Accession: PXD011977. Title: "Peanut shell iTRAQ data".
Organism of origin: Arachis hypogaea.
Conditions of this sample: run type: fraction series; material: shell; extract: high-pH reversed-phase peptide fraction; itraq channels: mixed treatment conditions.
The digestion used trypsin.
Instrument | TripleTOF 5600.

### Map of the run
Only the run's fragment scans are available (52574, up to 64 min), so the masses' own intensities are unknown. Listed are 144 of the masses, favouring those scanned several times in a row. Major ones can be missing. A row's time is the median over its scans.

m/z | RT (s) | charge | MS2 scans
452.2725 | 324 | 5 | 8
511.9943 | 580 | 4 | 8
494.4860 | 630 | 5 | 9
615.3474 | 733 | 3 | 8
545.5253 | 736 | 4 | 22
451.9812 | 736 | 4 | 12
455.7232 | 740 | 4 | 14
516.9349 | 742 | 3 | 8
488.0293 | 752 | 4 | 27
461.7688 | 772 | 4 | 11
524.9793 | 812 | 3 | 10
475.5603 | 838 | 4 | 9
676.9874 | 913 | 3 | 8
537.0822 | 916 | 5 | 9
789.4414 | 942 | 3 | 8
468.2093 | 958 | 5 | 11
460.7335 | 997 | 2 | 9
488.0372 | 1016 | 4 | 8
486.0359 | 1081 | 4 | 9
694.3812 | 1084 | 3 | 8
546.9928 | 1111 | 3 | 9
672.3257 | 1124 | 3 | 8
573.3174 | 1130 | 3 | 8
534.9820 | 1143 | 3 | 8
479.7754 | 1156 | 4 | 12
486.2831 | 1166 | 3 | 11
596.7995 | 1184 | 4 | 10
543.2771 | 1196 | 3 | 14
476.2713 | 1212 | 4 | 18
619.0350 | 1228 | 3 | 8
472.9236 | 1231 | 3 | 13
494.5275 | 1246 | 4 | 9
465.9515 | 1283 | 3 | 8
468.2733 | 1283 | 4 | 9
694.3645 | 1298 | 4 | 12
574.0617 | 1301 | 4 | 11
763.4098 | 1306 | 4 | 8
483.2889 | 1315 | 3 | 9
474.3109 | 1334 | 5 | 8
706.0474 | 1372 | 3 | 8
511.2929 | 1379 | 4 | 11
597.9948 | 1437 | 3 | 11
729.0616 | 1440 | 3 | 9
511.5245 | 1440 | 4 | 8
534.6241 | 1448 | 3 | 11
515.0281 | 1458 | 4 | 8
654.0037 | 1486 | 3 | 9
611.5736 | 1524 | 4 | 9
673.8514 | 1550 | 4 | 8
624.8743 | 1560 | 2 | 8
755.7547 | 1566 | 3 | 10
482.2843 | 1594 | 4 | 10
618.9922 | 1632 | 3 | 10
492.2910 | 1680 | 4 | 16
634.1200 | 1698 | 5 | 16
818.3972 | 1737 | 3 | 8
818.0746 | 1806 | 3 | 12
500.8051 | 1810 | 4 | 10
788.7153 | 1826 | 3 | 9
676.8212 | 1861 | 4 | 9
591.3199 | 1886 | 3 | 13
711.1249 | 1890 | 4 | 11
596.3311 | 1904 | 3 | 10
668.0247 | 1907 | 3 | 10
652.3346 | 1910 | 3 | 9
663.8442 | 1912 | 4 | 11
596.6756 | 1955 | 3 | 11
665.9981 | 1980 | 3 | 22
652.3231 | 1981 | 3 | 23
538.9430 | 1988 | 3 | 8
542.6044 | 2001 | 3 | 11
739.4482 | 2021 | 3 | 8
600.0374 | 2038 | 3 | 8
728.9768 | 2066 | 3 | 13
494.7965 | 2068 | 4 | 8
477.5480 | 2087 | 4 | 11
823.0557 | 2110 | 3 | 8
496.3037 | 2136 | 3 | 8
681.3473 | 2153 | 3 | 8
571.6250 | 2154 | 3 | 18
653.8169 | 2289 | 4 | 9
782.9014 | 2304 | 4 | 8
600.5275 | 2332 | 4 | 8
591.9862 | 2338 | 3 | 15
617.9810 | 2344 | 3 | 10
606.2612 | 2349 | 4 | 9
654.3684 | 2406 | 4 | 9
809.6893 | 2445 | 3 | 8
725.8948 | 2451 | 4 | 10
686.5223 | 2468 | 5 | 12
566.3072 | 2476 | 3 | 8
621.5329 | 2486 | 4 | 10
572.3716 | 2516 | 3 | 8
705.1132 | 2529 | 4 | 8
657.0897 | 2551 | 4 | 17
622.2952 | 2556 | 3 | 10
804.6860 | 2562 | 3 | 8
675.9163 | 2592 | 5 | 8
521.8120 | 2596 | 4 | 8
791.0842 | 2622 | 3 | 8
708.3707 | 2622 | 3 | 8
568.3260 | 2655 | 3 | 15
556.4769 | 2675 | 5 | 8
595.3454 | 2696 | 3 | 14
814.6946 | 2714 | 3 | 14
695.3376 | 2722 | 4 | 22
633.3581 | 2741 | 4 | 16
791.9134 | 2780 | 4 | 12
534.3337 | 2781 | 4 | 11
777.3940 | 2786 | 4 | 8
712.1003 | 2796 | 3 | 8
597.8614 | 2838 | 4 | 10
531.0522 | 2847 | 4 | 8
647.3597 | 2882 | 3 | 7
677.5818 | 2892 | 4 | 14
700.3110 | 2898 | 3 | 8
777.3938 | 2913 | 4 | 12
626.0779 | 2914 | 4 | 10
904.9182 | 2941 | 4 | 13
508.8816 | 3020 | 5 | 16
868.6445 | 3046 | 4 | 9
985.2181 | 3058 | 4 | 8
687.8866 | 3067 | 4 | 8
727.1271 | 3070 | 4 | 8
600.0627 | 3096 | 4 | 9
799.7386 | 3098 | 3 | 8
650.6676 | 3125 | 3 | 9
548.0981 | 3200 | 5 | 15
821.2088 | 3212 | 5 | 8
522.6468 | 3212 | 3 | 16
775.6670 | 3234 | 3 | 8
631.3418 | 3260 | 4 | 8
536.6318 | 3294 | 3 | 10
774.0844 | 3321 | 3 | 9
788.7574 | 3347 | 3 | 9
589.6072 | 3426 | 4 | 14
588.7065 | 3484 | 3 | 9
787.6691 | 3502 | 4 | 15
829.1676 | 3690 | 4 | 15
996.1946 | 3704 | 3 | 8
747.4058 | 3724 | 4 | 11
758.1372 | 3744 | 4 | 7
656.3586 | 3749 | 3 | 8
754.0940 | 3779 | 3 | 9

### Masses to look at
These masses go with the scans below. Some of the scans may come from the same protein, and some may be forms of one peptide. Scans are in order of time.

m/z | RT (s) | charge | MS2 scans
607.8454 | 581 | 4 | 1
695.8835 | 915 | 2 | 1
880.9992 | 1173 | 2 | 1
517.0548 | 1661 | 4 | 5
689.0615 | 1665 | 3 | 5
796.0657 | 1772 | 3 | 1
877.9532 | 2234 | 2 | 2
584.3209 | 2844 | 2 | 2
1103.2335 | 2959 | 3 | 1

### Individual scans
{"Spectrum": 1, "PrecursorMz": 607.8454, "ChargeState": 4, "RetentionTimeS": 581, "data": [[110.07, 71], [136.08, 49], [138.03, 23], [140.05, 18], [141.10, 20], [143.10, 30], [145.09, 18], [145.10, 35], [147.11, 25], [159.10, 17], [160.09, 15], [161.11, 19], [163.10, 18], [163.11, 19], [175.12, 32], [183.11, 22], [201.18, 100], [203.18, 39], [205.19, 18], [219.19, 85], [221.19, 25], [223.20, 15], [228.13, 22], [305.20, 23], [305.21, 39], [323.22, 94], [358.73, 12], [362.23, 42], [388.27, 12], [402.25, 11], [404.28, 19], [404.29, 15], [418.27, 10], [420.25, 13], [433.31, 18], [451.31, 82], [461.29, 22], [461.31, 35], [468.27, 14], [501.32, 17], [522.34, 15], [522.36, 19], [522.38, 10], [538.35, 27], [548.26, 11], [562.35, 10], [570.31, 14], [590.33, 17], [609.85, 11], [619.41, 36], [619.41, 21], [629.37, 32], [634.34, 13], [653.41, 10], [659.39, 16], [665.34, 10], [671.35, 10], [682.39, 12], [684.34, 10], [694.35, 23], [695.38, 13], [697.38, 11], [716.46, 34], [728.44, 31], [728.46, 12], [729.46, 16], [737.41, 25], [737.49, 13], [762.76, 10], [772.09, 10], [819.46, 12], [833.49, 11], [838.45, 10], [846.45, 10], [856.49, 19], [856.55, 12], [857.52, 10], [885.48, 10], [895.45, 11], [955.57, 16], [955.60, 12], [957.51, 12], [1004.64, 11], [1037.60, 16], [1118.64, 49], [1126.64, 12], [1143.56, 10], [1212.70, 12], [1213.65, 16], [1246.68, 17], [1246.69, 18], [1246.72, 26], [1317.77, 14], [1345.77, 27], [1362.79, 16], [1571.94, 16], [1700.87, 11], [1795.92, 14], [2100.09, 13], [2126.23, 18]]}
Candidate peptides:
* (itraq8)-K(itraq8)HEDQVQVQVQVQVR	secure
Protein: Uncharacterized protein (Ahy_B08g089667, A0A444XYI5)
Assignments:
| m/z | ion |
|---|---|
| 110.07 | H immonium |
| 175.12 | y1 |
| 402.25 | y3 |
| 420.25 | y7-NH3²⁺ |
| 501.32 | y4 |
| 629.37 | y5 |
| 728.44 | y6 |
| 737.41 | b7²⁺ |
| 846.45 | y14²⁺ |
| 856.49 | y7 |
| 856.55 | b2-H2O |
| 955.57 | y8 |
| 1118.64 | b4 |
| 1246.69 | b5 |
| 1317.77 | a6 |
| 1345.77 | b6 |

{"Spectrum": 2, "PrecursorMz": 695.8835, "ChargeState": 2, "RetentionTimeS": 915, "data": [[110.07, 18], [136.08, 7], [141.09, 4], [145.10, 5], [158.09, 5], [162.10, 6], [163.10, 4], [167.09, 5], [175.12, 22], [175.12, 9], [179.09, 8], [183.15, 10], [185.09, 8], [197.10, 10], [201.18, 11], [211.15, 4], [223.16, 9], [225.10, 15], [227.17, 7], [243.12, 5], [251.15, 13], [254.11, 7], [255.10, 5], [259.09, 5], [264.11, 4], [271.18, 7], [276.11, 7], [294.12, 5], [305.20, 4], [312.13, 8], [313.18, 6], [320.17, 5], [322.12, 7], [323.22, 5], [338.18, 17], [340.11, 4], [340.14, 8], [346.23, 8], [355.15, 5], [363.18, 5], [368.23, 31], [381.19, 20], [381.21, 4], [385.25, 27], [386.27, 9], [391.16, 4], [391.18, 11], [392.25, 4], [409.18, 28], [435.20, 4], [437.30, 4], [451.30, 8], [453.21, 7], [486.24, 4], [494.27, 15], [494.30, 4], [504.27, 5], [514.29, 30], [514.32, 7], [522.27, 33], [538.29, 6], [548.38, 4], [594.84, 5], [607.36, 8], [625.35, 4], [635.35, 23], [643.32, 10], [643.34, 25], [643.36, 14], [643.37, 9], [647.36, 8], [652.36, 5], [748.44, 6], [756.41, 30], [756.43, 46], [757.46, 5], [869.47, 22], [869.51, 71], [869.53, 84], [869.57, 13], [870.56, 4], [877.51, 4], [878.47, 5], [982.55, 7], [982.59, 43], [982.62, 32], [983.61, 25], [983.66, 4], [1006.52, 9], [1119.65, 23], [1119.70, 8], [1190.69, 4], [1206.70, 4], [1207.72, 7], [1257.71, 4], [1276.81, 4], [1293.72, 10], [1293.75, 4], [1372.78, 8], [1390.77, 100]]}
Candidate peptides:
* PSSHLLLEEPIR	secure
Protein: Pyruvate kinase (Ahy_A02g005572, A0A445E7K7)
Assignments:
| m/z | ion |
|---|---|
| 110.07 | H immonium |
| 185.09 | b2 |
| 254.11 | b3-H2O |
| 271.18 | y2-NH3 |
| 294.12 | int(SSH-H2O) |
| 312.13 | int(SSH) |
| 338.18 | int(SHL) |
| 368.23 | y3-NH3 |
| 381.19 | a4 |
| 385.25 | y3 |
| 409.18 | b4 |
| 494.27 | a5 |
| 514.29 | y4 |
| 522.27 | b5 |
| 594.84 | y10-H2O²⁺ |
| 635.35 | b6 |
| 643.34 | y5 |
| 647.36 | y11²⁺ |
| 748.44 | b7 |
| 756.43 | y6 |
| 869.51 | y7 |
| 982.59 | y8 |
| 1006.52 | b9 |
| 1119.65 | y9 |
| 1206.70 | y10 |
| 1293.72 | y11 |
| 1390.77 | precursor |

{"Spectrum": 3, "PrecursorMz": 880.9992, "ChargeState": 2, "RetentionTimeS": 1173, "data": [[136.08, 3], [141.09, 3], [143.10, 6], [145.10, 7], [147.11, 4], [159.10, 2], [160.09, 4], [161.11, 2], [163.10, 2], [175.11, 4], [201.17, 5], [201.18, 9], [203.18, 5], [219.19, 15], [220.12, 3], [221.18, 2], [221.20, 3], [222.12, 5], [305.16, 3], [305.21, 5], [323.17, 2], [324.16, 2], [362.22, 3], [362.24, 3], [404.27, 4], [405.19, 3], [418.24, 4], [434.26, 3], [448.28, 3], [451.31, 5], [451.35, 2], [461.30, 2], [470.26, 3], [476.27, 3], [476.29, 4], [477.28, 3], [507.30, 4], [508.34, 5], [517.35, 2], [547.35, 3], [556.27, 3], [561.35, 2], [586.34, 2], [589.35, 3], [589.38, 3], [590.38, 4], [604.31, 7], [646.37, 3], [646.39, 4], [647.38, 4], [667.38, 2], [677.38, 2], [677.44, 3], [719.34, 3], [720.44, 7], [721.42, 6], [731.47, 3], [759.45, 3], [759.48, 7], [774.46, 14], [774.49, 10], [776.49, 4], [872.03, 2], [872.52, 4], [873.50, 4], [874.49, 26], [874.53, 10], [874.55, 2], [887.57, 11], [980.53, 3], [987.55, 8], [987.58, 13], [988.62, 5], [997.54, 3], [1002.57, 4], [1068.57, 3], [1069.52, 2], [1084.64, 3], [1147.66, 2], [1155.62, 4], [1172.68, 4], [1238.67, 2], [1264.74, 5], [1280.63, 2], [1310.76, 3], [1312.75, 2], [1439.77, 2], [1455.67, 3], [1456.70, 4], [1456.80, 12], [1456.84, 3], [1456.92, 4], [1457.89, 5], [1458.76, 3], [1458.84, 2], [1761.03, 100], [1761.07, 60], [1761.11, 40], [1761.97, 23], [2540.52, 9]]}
Candidate peptides:
* (itraq8)-GNLGIDLPPEK(itraq8)	probable
Protein: Pyruvate kinase (Ahy_A02g005572, A0A445E7K7)
Assignments:
| m/z | ion |
|---|---|
| 305.21 | intact tag |
| 362.24 | b1 |
| 448.28 | a2 |
| 451.31 | y1 |
| 589.35 | b3 |
| 646.39 | b4 |
| 774.46 | y4 |
| 872.52 | precursor-NH3²⁺ |
| 874.49 | b6 |
| 987.58 | b7 |
| 1002.57 | y6 |
| 1084.64 | b8 |
| 1172.68 | y8 |
| 1761.03 | precursor |

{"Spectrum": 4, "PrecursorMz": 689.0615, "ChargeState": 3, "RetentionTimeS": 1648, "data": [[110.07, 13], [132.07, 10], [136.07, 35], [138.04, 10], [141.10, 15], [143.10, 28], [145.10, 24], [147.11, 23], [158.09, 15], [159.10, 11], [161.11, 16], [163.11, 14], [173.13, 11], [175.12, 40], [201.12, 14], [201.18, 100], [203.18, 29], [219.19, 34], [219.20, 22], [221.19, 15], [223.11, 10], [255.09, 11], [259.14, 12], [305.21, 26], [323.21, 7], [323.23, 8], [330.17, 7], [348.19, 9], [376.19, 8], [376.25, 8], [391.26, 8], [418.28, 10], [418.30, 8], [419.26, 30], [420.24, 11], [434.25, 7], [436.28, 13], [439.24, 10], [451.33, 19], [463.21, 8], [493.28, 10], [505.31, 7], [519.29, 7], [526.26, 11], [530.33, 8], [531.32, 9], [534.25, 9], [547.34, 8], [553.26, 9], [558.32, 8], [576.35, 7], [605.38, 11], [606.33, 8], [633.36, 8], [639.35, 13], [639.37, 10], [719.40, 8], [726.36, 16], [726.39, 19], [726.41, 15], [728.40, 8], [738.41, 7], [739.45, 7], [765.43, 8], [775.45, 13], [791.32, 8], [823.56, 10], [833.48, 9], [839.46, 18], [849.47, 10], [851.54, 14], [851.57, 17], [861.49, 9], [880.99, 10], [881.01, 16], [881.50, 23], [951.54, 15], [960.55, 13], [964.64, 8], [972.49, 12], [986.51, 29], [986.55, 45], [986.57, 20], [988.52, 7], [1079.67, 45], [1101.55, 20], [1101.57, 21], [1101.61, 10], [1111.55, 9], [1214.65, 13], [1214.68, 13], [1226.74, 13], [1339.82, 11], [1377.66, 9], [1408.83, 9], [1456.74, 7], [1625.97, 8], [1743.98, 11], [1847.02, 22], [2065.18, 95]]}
Candidate peptides:
* (itraq8)-NK(itraq8)IDFLSLSYTR	secure
Protein: Pyruvate kinase (Ahy_A02g005572, A0A445E7K7)
Assignments:
| m/z | ion |
|---|---|
| 158.09 | y1-NH3 |
| 175.12 | y1 |
| 259.14 | y2-NH3 |
| 348.19 | int(FLS) |
| 376.19 | int(IDF) |
| 391.26 | a1 |
| 419.26 | b1 |
| 420.24 | y7²⁺ |
| 526.26 | y4 |
| 639.35 | y5 |
| 726.39 | y6 |
| 823.56 | a2 |
| 839.46 | y7 |
| 851.54 | b2 |
| 964.64 | b3 |
| 986.51 | y8 |
| 1079.67 | b4 |
| 1101.55 | y9 |
| 1214.65 | y10 |
| 1226.74 | b5 |
| 1339.82 | b6 |
| 1408.83 | b7-H2O |
| 2065.18 | precursor |

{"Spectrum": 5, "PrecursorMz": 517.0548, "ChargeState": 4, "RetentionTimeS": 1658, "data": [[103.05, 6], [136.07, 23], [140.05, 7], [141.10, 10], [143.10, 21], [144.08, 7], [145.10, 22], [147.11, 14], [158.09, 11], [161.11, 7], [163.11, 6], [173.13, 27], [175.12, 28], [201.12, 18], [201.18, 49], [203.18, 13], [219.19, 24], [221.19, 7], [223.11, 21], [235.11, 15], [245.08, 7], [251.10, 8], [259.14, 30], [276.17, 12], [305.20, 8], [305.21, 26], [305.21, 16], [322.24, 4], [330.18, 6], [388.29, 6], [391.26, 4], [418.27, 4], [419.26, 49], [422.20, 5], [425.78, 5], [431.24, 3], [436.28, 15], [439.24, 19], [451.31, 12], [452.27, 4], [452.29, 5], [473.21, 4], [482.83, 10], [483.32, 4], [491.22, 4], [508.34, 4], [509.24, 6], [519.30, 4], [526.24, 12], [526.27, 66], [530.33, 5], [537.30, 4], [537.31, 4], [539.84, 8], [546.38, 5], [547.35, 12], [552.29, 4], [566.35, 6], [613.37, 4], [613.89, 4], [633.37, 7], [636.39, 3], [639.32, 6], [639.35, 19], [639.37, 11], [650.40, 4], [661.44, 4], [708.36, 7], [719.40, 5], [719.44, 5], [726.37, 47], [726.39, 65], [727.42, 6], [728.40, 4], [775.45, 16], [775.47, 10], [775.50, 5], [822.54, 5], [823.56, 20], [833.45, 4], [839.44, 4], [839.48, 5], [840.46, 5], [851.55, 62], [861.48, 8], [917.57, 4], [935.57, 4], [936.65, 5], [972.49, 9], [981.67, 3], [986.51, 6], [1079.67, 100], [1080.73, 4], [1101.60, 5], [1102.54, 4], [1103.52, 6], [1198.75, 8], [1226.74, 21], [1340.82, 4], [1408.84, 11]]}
Same neutral mass as scan 4, in a different charge state and at about the same time. Shared peaks include scan 4's b1, b2, b4, b5, y1, y4, y5 and y8.
Candidate peptides:
* (itraq8)-NK(itraq8)IDFLSLSYTR	secure
Protein: Pyruvate kinase (Ahy_A02g005572, A0A445E7K7)
Assignments:
| m/z | ion |
|---|---|
| 136.07 | Y immonium |
| 158.09 | y1-NH3 |
| 175.12 | y1 |
| 201.12 | int(LS) |
| 223.11 | int(SY-CO) |
| 251.10 | int(SY) |
| 259.14 | y2-NH3 |
| 276.17 | y2 |
| 305.21 | intact tag |
| 391.26 | a1 |
| 419.26 | b1 |
| 422.20 | y3-NH3 |
| 439.24 | y3 |
| 482.83 | b3²⁺ |
| 509.24 | y4-NH3 |
| 526.27 | y4 |
| 639.35 | y5 |
| 708.36 | y6-H2O |
| 726.37 | y6 |
| 823.56 | a2 |
| 839.48 | y7 |
| 851.55 | b2 |
| 936.65 | a3 |
| 986.51 | y8 |
| 1079.67 | b4 |
| 1198.75 | a5 |
| 1226.74 | b5 |
| 1408.84 | b7-H2O |

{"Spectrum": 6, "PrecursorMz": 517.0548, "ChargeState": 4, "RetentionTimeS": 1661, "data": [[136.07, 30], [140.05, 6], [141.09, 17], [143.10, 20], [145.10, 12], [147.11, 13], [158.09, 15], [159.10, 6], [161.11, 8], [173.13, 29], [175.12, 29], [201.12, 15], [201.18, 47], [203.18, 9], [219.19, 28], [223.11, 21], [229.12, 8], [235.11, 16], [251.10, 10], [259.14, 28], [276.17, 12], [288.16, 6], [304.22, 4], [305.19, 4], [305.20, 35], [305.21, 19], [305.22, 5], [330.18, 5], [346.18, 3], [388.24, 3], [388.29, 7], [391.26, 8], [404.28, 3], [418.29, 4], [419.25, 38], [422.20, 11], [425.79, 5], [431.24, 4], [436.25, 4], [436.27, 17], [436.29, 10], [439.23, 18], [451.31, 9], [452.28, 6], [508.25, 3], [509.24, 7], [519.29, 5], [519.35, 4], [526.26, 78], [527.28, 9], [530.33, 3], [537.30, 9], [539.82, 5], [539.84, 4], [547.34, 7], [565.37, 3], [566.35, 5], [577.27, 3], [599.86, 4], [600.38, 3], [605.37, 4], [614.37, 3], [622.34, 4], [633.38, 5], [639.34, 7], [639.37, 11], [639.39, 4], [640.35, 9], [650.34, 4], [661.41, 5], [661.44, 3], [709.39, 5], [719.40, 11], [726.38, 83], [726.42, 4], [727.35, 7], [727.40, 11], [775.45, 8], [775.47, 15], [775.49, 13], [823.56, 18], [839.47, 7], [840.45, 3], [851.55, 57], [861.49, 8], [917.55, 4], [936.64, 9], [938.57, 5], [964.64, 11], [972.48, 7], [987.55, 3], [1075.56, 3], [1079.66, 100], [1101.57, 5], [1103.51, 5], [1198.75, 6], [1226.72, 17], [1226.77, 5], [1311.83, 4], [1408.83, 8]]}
The same precursor as scan 5 and at about the same time. Recurring here: that scan's b5, y1, y2, y3, y4, y5, y6 and y7.
Candidate peptides:
* (itraq8)-NK(itraq8)IDFLSLSYTR	secure
Protein: Pyruvate kinase (Ahy_A02g005572, A0A445E7K7)
Assignments:
| m/z | ion |
|---|---|
| 136.07 | Y immonium |
| 158.09 | y1-NH3 |
| 173.13 | int(LS-CO) |
| 175.12 | y1 |
| 201.12 | int(LS) |
| 223.11 | int(SY-CO) |
| 229.12 | int(ID) |
| 251.10 | int(SY) |
| 259.14 | y2-NH3 |
| 276.17 | y2 |
| 305.21 | intact tag |
| 391.26 | a1 |
| 419.25 | b1 |
| 422.20 | y3-NH3 |
| 439.23 | y3 |
| 508.25 | y4-H2O |
| 509.24 | y4-NH3 |
| 526.26 | y4 |
| 605.37 | b5-NH3²⁺ |
| 639.34 | y5 |
| 661.41 | b6-H2O²⁺ |
| 726.38 | y6 |
| 823.56 | a2 |
| 839.47 | y7 |
| 851.55 | b2 |
| 936.64 | a3 |
| 964.64 | b3 |
| 1079.66 | b4 |
| 1101.57 | y9 |
| 1226.72 | b5 |
| 1408.83 | b7-H2O |

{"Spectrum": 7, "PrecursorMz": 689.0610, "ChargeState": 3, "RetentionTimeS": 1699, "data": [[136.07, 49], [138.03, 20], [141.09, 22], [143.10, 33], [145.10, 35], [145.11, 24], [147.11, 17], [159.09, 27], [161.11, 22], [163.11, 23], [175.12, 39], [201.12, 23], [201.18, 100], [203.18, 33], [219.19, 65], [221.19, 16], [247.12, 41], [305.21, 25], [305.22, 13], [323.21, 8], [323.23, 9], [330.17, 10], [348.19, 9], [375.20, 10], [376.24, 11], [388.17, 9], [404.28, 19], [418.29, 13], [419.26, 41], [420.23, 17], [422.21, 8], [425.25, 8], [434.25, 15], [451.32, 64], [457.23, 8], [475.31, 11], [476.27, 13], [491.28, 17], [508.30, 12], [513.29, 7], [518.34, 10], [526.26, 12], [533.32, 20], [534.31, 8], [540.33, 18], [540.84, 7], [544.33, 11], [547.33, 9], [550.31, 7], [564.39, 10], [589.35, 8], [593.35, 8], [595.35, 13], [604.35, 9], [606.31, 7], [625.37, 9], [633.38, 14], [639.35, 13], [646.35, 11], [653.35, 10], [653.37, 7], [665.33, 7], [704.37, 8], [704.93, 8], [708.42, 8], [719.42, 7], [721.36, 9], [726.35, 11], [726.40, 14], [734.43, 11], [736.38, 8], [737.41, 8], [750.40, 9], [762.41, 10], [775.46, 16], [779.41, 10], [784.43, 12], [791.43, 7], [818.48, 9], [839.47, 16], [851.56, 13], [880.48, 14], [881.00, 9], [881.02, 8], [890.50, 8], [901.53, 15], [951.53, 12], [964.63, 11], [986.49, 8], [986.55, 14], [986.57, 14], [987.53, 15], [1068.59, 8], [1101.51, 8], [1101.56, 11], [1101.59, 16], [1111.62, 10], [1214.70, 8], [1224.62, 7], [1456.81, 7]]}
Same precursor as scan 4. Recurring here: scan 4's b1, b3, y1, y4, y5, y7, y7²⁺ and y9.
Candidate peptides:
* (itraq8)-NK(itraq8)IDFLSLSYTR	secure
Protein: Pyruvate kinase (Ahy_A02g005572, A0A445E7K7)
Assignments:
| m/z | ion |
|---|---|
| 136.07 | Y immonium |
| 175.12 | y1 |
| 419.26 | b1 |
| 420.23 | y7²⁺ |
| 422.21 | y3-NH3 |
| 526.26 | y4 |
| 540.33 | b4²⁺ |
| 639.35 | y5 |
| 704.93 | b7-H2O²⁺ |
| 839.47 | y7 |
| 851.56 | b2 |
| 964.63 | b3 |
| 986.55 | y8 |
| 1101.56 | y9 |

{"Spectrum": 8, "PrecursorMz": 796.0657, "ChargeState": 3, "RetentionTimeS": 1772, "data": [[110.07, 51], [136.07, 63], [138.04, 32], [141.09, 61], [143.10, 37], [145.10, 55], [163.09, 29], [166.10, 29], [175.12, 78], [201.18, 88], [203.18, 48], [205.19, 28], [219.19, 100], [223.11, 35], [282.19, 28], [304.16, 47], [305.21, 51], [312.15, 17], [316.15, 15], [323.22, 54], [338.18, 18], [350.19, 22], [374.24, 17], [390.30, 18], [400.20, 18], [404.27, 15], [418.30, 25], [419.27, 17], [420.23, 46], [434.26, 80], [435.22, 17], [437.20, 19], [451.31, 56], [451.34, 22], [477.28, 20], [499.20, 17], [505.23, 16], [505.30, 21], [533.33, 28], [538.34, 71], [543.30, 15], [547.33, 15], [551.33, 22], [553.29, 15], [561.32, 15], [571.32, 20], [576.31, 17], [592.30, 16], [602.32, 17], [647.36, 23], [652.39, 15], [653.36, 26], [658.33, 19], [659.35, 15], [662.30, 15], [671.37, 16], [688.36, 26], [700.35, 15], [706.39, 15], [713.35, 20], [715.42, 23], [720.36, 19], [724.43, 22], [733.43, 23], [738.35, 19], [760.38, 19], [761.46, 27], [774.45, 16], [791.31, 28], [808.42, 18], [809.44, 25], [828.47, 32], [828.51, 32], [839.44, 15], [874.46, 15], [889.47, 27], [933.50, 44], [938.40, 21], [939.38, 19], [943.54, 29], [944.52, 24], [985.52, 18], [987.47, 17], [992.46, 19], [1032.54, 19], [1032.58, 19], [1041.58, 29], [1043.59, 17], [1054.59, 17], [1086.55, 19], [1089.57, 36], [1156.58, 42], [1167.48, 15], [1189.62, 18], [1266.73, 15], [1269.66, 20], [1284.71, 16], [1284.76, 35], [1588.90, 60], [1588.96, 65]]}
Candidate peptides: unidentified

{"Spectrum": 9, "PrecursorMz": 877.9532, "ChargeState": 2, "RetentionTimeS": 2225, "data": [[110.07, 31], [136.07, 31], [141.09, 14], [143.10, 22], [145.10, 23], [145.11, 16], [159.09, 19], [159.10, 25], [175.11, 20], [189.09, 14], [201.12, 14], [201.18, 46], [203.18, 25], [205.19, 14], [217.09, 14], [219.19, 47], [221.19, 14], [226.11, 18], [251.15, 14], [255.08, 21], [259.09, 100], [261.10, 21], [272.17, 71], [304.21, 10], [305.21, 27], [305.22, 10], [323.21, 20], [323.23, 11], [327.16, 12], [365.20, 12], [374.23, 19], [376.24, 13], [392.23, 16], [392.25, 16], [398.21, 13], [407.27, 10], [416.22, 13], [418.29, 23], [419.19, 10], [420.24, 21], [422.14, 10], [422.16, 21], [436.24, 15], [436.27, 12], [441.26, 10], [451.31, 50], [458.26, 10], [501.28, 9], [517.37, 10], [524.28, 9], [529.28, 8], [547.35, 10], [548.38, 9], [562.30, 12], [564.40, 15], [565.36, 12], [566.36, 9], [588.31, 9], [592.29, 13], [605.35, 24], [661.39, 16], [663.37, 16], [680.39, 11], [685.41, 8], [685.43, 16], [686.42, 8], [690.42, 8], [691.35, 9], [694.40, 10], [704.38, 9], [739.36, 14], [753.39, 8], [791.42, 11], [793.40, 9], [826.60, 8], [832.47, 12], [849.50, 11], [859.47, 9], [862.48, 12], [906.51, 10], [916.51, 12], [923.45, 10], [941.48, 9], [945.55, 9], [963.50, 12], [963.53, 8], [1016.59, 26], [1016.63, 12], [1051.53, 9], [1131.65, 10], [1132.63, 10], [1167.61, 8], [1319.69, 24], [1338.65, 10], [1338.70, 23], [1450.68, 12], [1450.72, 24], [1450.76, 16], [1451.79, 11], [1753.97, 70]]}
Candidate peptides:
* (itraq8)-MGMDALQVFPVSR	probable
Protein: DEAH RNA helicase homolog PRP2 (Ahy_A06g026300, A0A445CK13)
Assignments:
| m/z | ion |
|---|---|
| 458.26 | y4 |
| 588.31 | y5-NH3 |
| 605.35 | y5 |
| 832.47 | y7 |
| 923.45 | b6 |
| 945.55 | y8 |
| 1016.59 | y9 |
| 1051.53 | b7 |
| 1319.69 | y12 |

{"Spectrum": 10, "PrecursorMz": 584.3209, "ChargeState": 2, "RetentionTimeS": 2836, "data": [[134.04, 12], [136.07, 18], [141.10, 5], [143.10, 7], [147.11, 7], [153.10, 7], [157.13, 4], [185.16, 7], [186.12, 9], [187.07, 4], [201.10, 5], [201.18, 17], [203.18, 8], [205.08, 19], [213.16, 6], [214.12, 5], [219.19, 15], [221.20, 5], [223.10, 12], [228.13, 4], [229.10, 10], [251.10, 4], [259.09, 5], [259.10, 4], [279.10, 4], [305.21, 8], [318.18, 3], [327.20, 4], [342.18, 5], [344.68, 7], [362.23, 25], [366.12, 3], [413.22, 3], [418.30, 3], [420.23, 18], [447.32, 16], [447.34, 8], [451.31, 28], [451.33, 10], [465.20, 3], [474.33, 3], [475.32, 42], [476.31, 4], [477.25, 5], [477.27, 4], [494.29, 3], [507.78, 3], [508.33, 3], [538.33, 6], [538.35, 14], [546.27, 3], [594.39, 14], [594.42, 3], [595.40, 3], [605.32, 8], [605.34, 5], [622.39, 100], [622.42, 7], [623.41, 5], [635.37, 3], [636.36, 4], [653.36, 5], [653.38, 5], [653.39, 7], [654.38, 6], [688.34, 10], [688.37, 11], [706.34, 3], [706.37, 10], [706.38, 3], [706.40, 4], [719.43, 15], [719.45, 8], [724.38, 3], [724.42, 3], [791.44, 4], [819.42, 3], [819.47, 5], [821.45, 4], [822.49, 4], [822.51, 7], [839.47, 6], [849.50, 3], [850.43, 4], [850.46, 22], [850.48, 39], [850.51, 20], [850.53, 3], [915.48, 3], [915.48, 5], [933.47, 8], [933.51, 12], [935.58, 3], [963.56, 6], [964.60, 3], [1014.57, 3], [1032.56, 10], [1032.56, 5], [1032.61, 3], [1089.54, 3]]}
Candidate peptides:
* (itraq8)-GLFPMLAD	secure
Protein: Pyruvate kinase (Ahy_A02g005572, A0A445E7K7)
Assignments:
| m/z | ion |
|---|---|
| 134.04 | y1 |
| 187.07 | y2-H2O |
| 205.08 | y2 |
| 305.21 | intact tag |
| 342.18 | int(PML) |
| 362.23 | b1 |
| 413.22 | int(PMLA) |
| 447.32 | a2 |
| 475.32 | b2 |
| 594.39 | a3 |
| 622.39 | b3 |
| 719.43 | b4 |
| 850.48 | b5 |
| 963.56 | b6 |

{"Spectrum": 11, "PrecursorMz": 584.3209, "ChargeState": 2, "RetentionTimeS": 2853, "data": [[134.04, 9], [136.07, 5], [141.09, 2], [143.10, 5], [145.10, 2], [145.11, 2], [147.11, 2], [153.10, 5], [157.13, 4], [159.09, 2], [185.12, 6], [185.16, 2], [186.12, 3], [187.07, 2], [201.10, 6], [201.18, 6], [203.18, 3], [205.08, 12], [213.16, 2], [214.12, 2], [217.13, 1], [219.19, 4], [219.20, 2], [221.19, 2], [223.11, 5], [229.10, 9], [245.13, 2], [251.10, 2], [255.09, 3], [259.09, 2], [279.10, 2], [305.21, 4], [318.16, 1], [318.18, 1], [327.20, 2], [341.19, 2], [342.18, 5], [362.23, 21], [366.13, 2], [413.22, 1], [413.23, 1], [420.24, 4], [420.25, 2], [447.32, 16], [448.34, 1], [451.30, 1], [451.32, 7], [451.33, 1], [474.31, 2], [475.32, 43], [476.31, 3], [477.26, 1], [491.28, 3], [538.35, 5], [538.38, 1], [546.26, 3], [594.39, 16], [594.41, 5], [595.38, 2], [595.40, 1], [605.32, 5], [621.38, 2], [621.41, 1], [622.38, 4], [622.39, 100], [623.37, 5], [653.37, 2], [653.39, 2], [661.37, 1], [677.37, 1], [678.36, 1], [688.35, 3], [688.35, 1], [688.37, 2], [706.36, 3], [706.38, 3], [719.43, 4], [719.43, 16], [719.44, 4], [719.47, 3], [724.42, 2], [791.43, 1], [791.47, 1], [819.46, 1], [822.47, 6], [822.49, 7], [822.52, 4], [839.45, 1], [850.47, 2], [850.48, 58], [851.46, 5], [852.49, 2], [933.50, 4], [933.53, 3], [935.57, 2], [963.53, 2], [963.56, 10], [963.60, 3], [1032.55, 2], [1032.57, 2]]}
The same precursor as scan 10 and at about the same time. The peaks in common include scan 10's b1, b2, b3, b4, b5, b6, y1 and y2.
Candidate peptides:
* (itraq8)-GLFPMLAD	secure
Protein: Pyruvate kinase (Ahy_A02g005572, A0A445E7K7)
Assignments:
| m/z | ion |
|---|---|
| 134.04 | y1 |
| 187.07 | y2-H2O |
| 205.08 | y2 |
| 217.13 | int(FP-CO) |
| 229.10 | int(PM) |
| 245.13 | int(FP) |
| 318.16 | y3 |
| 342.18 | int(PML) |
| 362.23 | b1 |
| 413.22 | int(PMLA) |
| 447.32 | a2 |
| 475.32 | b2 |
| 546.26 | y5 |
| 594.39 | a3 |
| 622.39 | b3 |
| 719.44 | b4 |
| 850.48 | b5 |
| 963.56 | b6 |

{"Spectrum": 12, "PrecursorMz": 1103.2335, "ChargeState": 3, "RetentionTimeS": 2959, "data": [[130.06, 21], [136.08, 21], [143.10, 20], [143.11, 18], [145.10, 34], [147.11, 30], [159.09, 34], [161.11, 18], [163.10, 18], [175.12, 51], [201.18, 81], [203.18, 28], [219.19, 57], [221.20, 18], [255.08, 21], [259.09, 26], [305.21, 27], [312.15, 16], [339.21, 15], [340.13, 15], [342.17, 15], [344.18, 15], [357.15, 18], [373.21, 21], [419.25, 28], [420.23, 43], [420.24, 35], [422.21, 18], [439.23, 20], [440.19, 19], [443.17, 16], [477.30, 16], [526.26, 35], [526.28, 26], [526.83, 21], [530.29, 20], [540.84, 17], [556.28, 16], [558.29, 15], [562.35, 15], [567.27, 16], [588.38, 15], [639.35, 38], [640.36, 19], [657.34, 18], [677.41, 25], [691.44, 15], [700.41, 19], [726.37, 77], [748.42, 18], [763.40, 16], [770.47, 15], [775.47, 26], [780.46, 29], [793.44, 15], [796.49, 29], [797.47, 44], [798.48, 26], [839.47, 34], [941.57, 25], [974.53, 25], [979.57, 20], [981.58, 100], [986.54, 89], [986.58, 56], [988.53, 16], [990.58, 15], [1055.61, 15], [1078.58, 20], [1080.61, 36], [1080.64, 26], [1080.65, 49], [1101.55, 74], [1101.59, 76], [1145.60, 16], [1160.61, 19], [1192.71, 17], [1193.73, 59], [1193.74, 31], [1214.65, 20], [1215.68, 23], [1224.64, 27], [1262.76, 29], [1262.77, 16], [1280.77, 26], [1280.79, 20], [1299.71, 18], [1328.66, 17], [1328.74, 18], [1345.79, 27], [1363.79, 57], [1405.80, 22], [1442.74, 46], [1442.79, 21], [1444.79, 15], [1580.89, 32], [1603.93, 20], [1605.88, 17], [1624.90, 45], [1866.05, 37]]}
Candidate peptides:
* (itraq8)-DK(itraq8)EVISTWGLQNNIDFLSLSYTR	secure
Protein: a variant or close relative of Pyruvate kinase (Ahy_A02g005572, A0A445E7K7)
Assignments:
| m/z | ion |
|---|---|
| 136.08 | Y immonium |
| 175.12 | y1 |
| 357.15 | int(QNN) |
| 420.24 | b1 |
| 439.23 | y3 |
| 526.26 | y4 |
| 639.35 | y5 |
| 726.37 | y6 |
| 839.47 | y7 |
| 981.58 | b3 |
| 986.54 | y8 |
| 1080.65 | b4 |
| 1101.55 | y9 |
| 1193.73 | b5 |
| 1214.65 | y10 |
| 1262.76 | b6-H2O |
| 1280.77 | b6 |
| 1363.79 | b7-H2O |
| 1442.74 | y12 |
| 1444.79 | y22²⁺ |
| 1624.90 | b9 |
| 1866.05 | b11 |

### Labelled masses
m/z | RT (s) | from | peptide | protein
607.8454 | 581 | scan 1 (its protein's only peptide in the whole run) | (itraq8)-K(itraq8)HEDQVQVQVQVQVR | Uncharacterized protein (A0A444XYI5) (rests on one peptide)
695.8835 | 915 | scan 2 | PSSHLLLEEPIR | Pyruvate kinase (A0A445E7K7)
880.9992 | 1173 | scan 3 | (itraq8)-GNLGIDLPPEK(itraq8) | Pyruvate kinase (A0A445E7K7)
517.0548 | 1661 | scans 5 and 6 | (itraq8)-NK(itraq8)IDFLSLSYTR | Pyruvate kinase (A0A445E7K7)
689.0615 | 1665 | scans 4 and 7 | (itraq8)-NK(itraq8)IDFLSLSYTR | Pyruvate kinase (A0A445E7K7)
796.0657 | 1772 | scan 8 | unassigned | -
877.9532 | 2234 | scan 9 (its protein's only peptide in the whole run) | (itraq8)-MGMDALQVFPVSR | DEAH RNA helicase homolog PRP2 (A0A445CK13) (rests on one peptide)
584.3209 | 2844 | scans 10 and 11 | (itraq8)-GLFPMLAD | Pyruvate kinase (A0A445E7K7)
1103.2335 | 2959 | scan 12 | (itraq8)-DK(itraq8)EVISTWGLQNNIDFLSLSYTR | a variant or close relative of Pyruvate kinase (A0A445E7K7)

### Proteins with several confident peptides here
- Scans 2, 3, 4, 5, 6, 7, 10, 11 and 12: 5 peptides of Pyruvate kinase (Ahy_A02g005572, A0A445E7K7) or of its close relatives.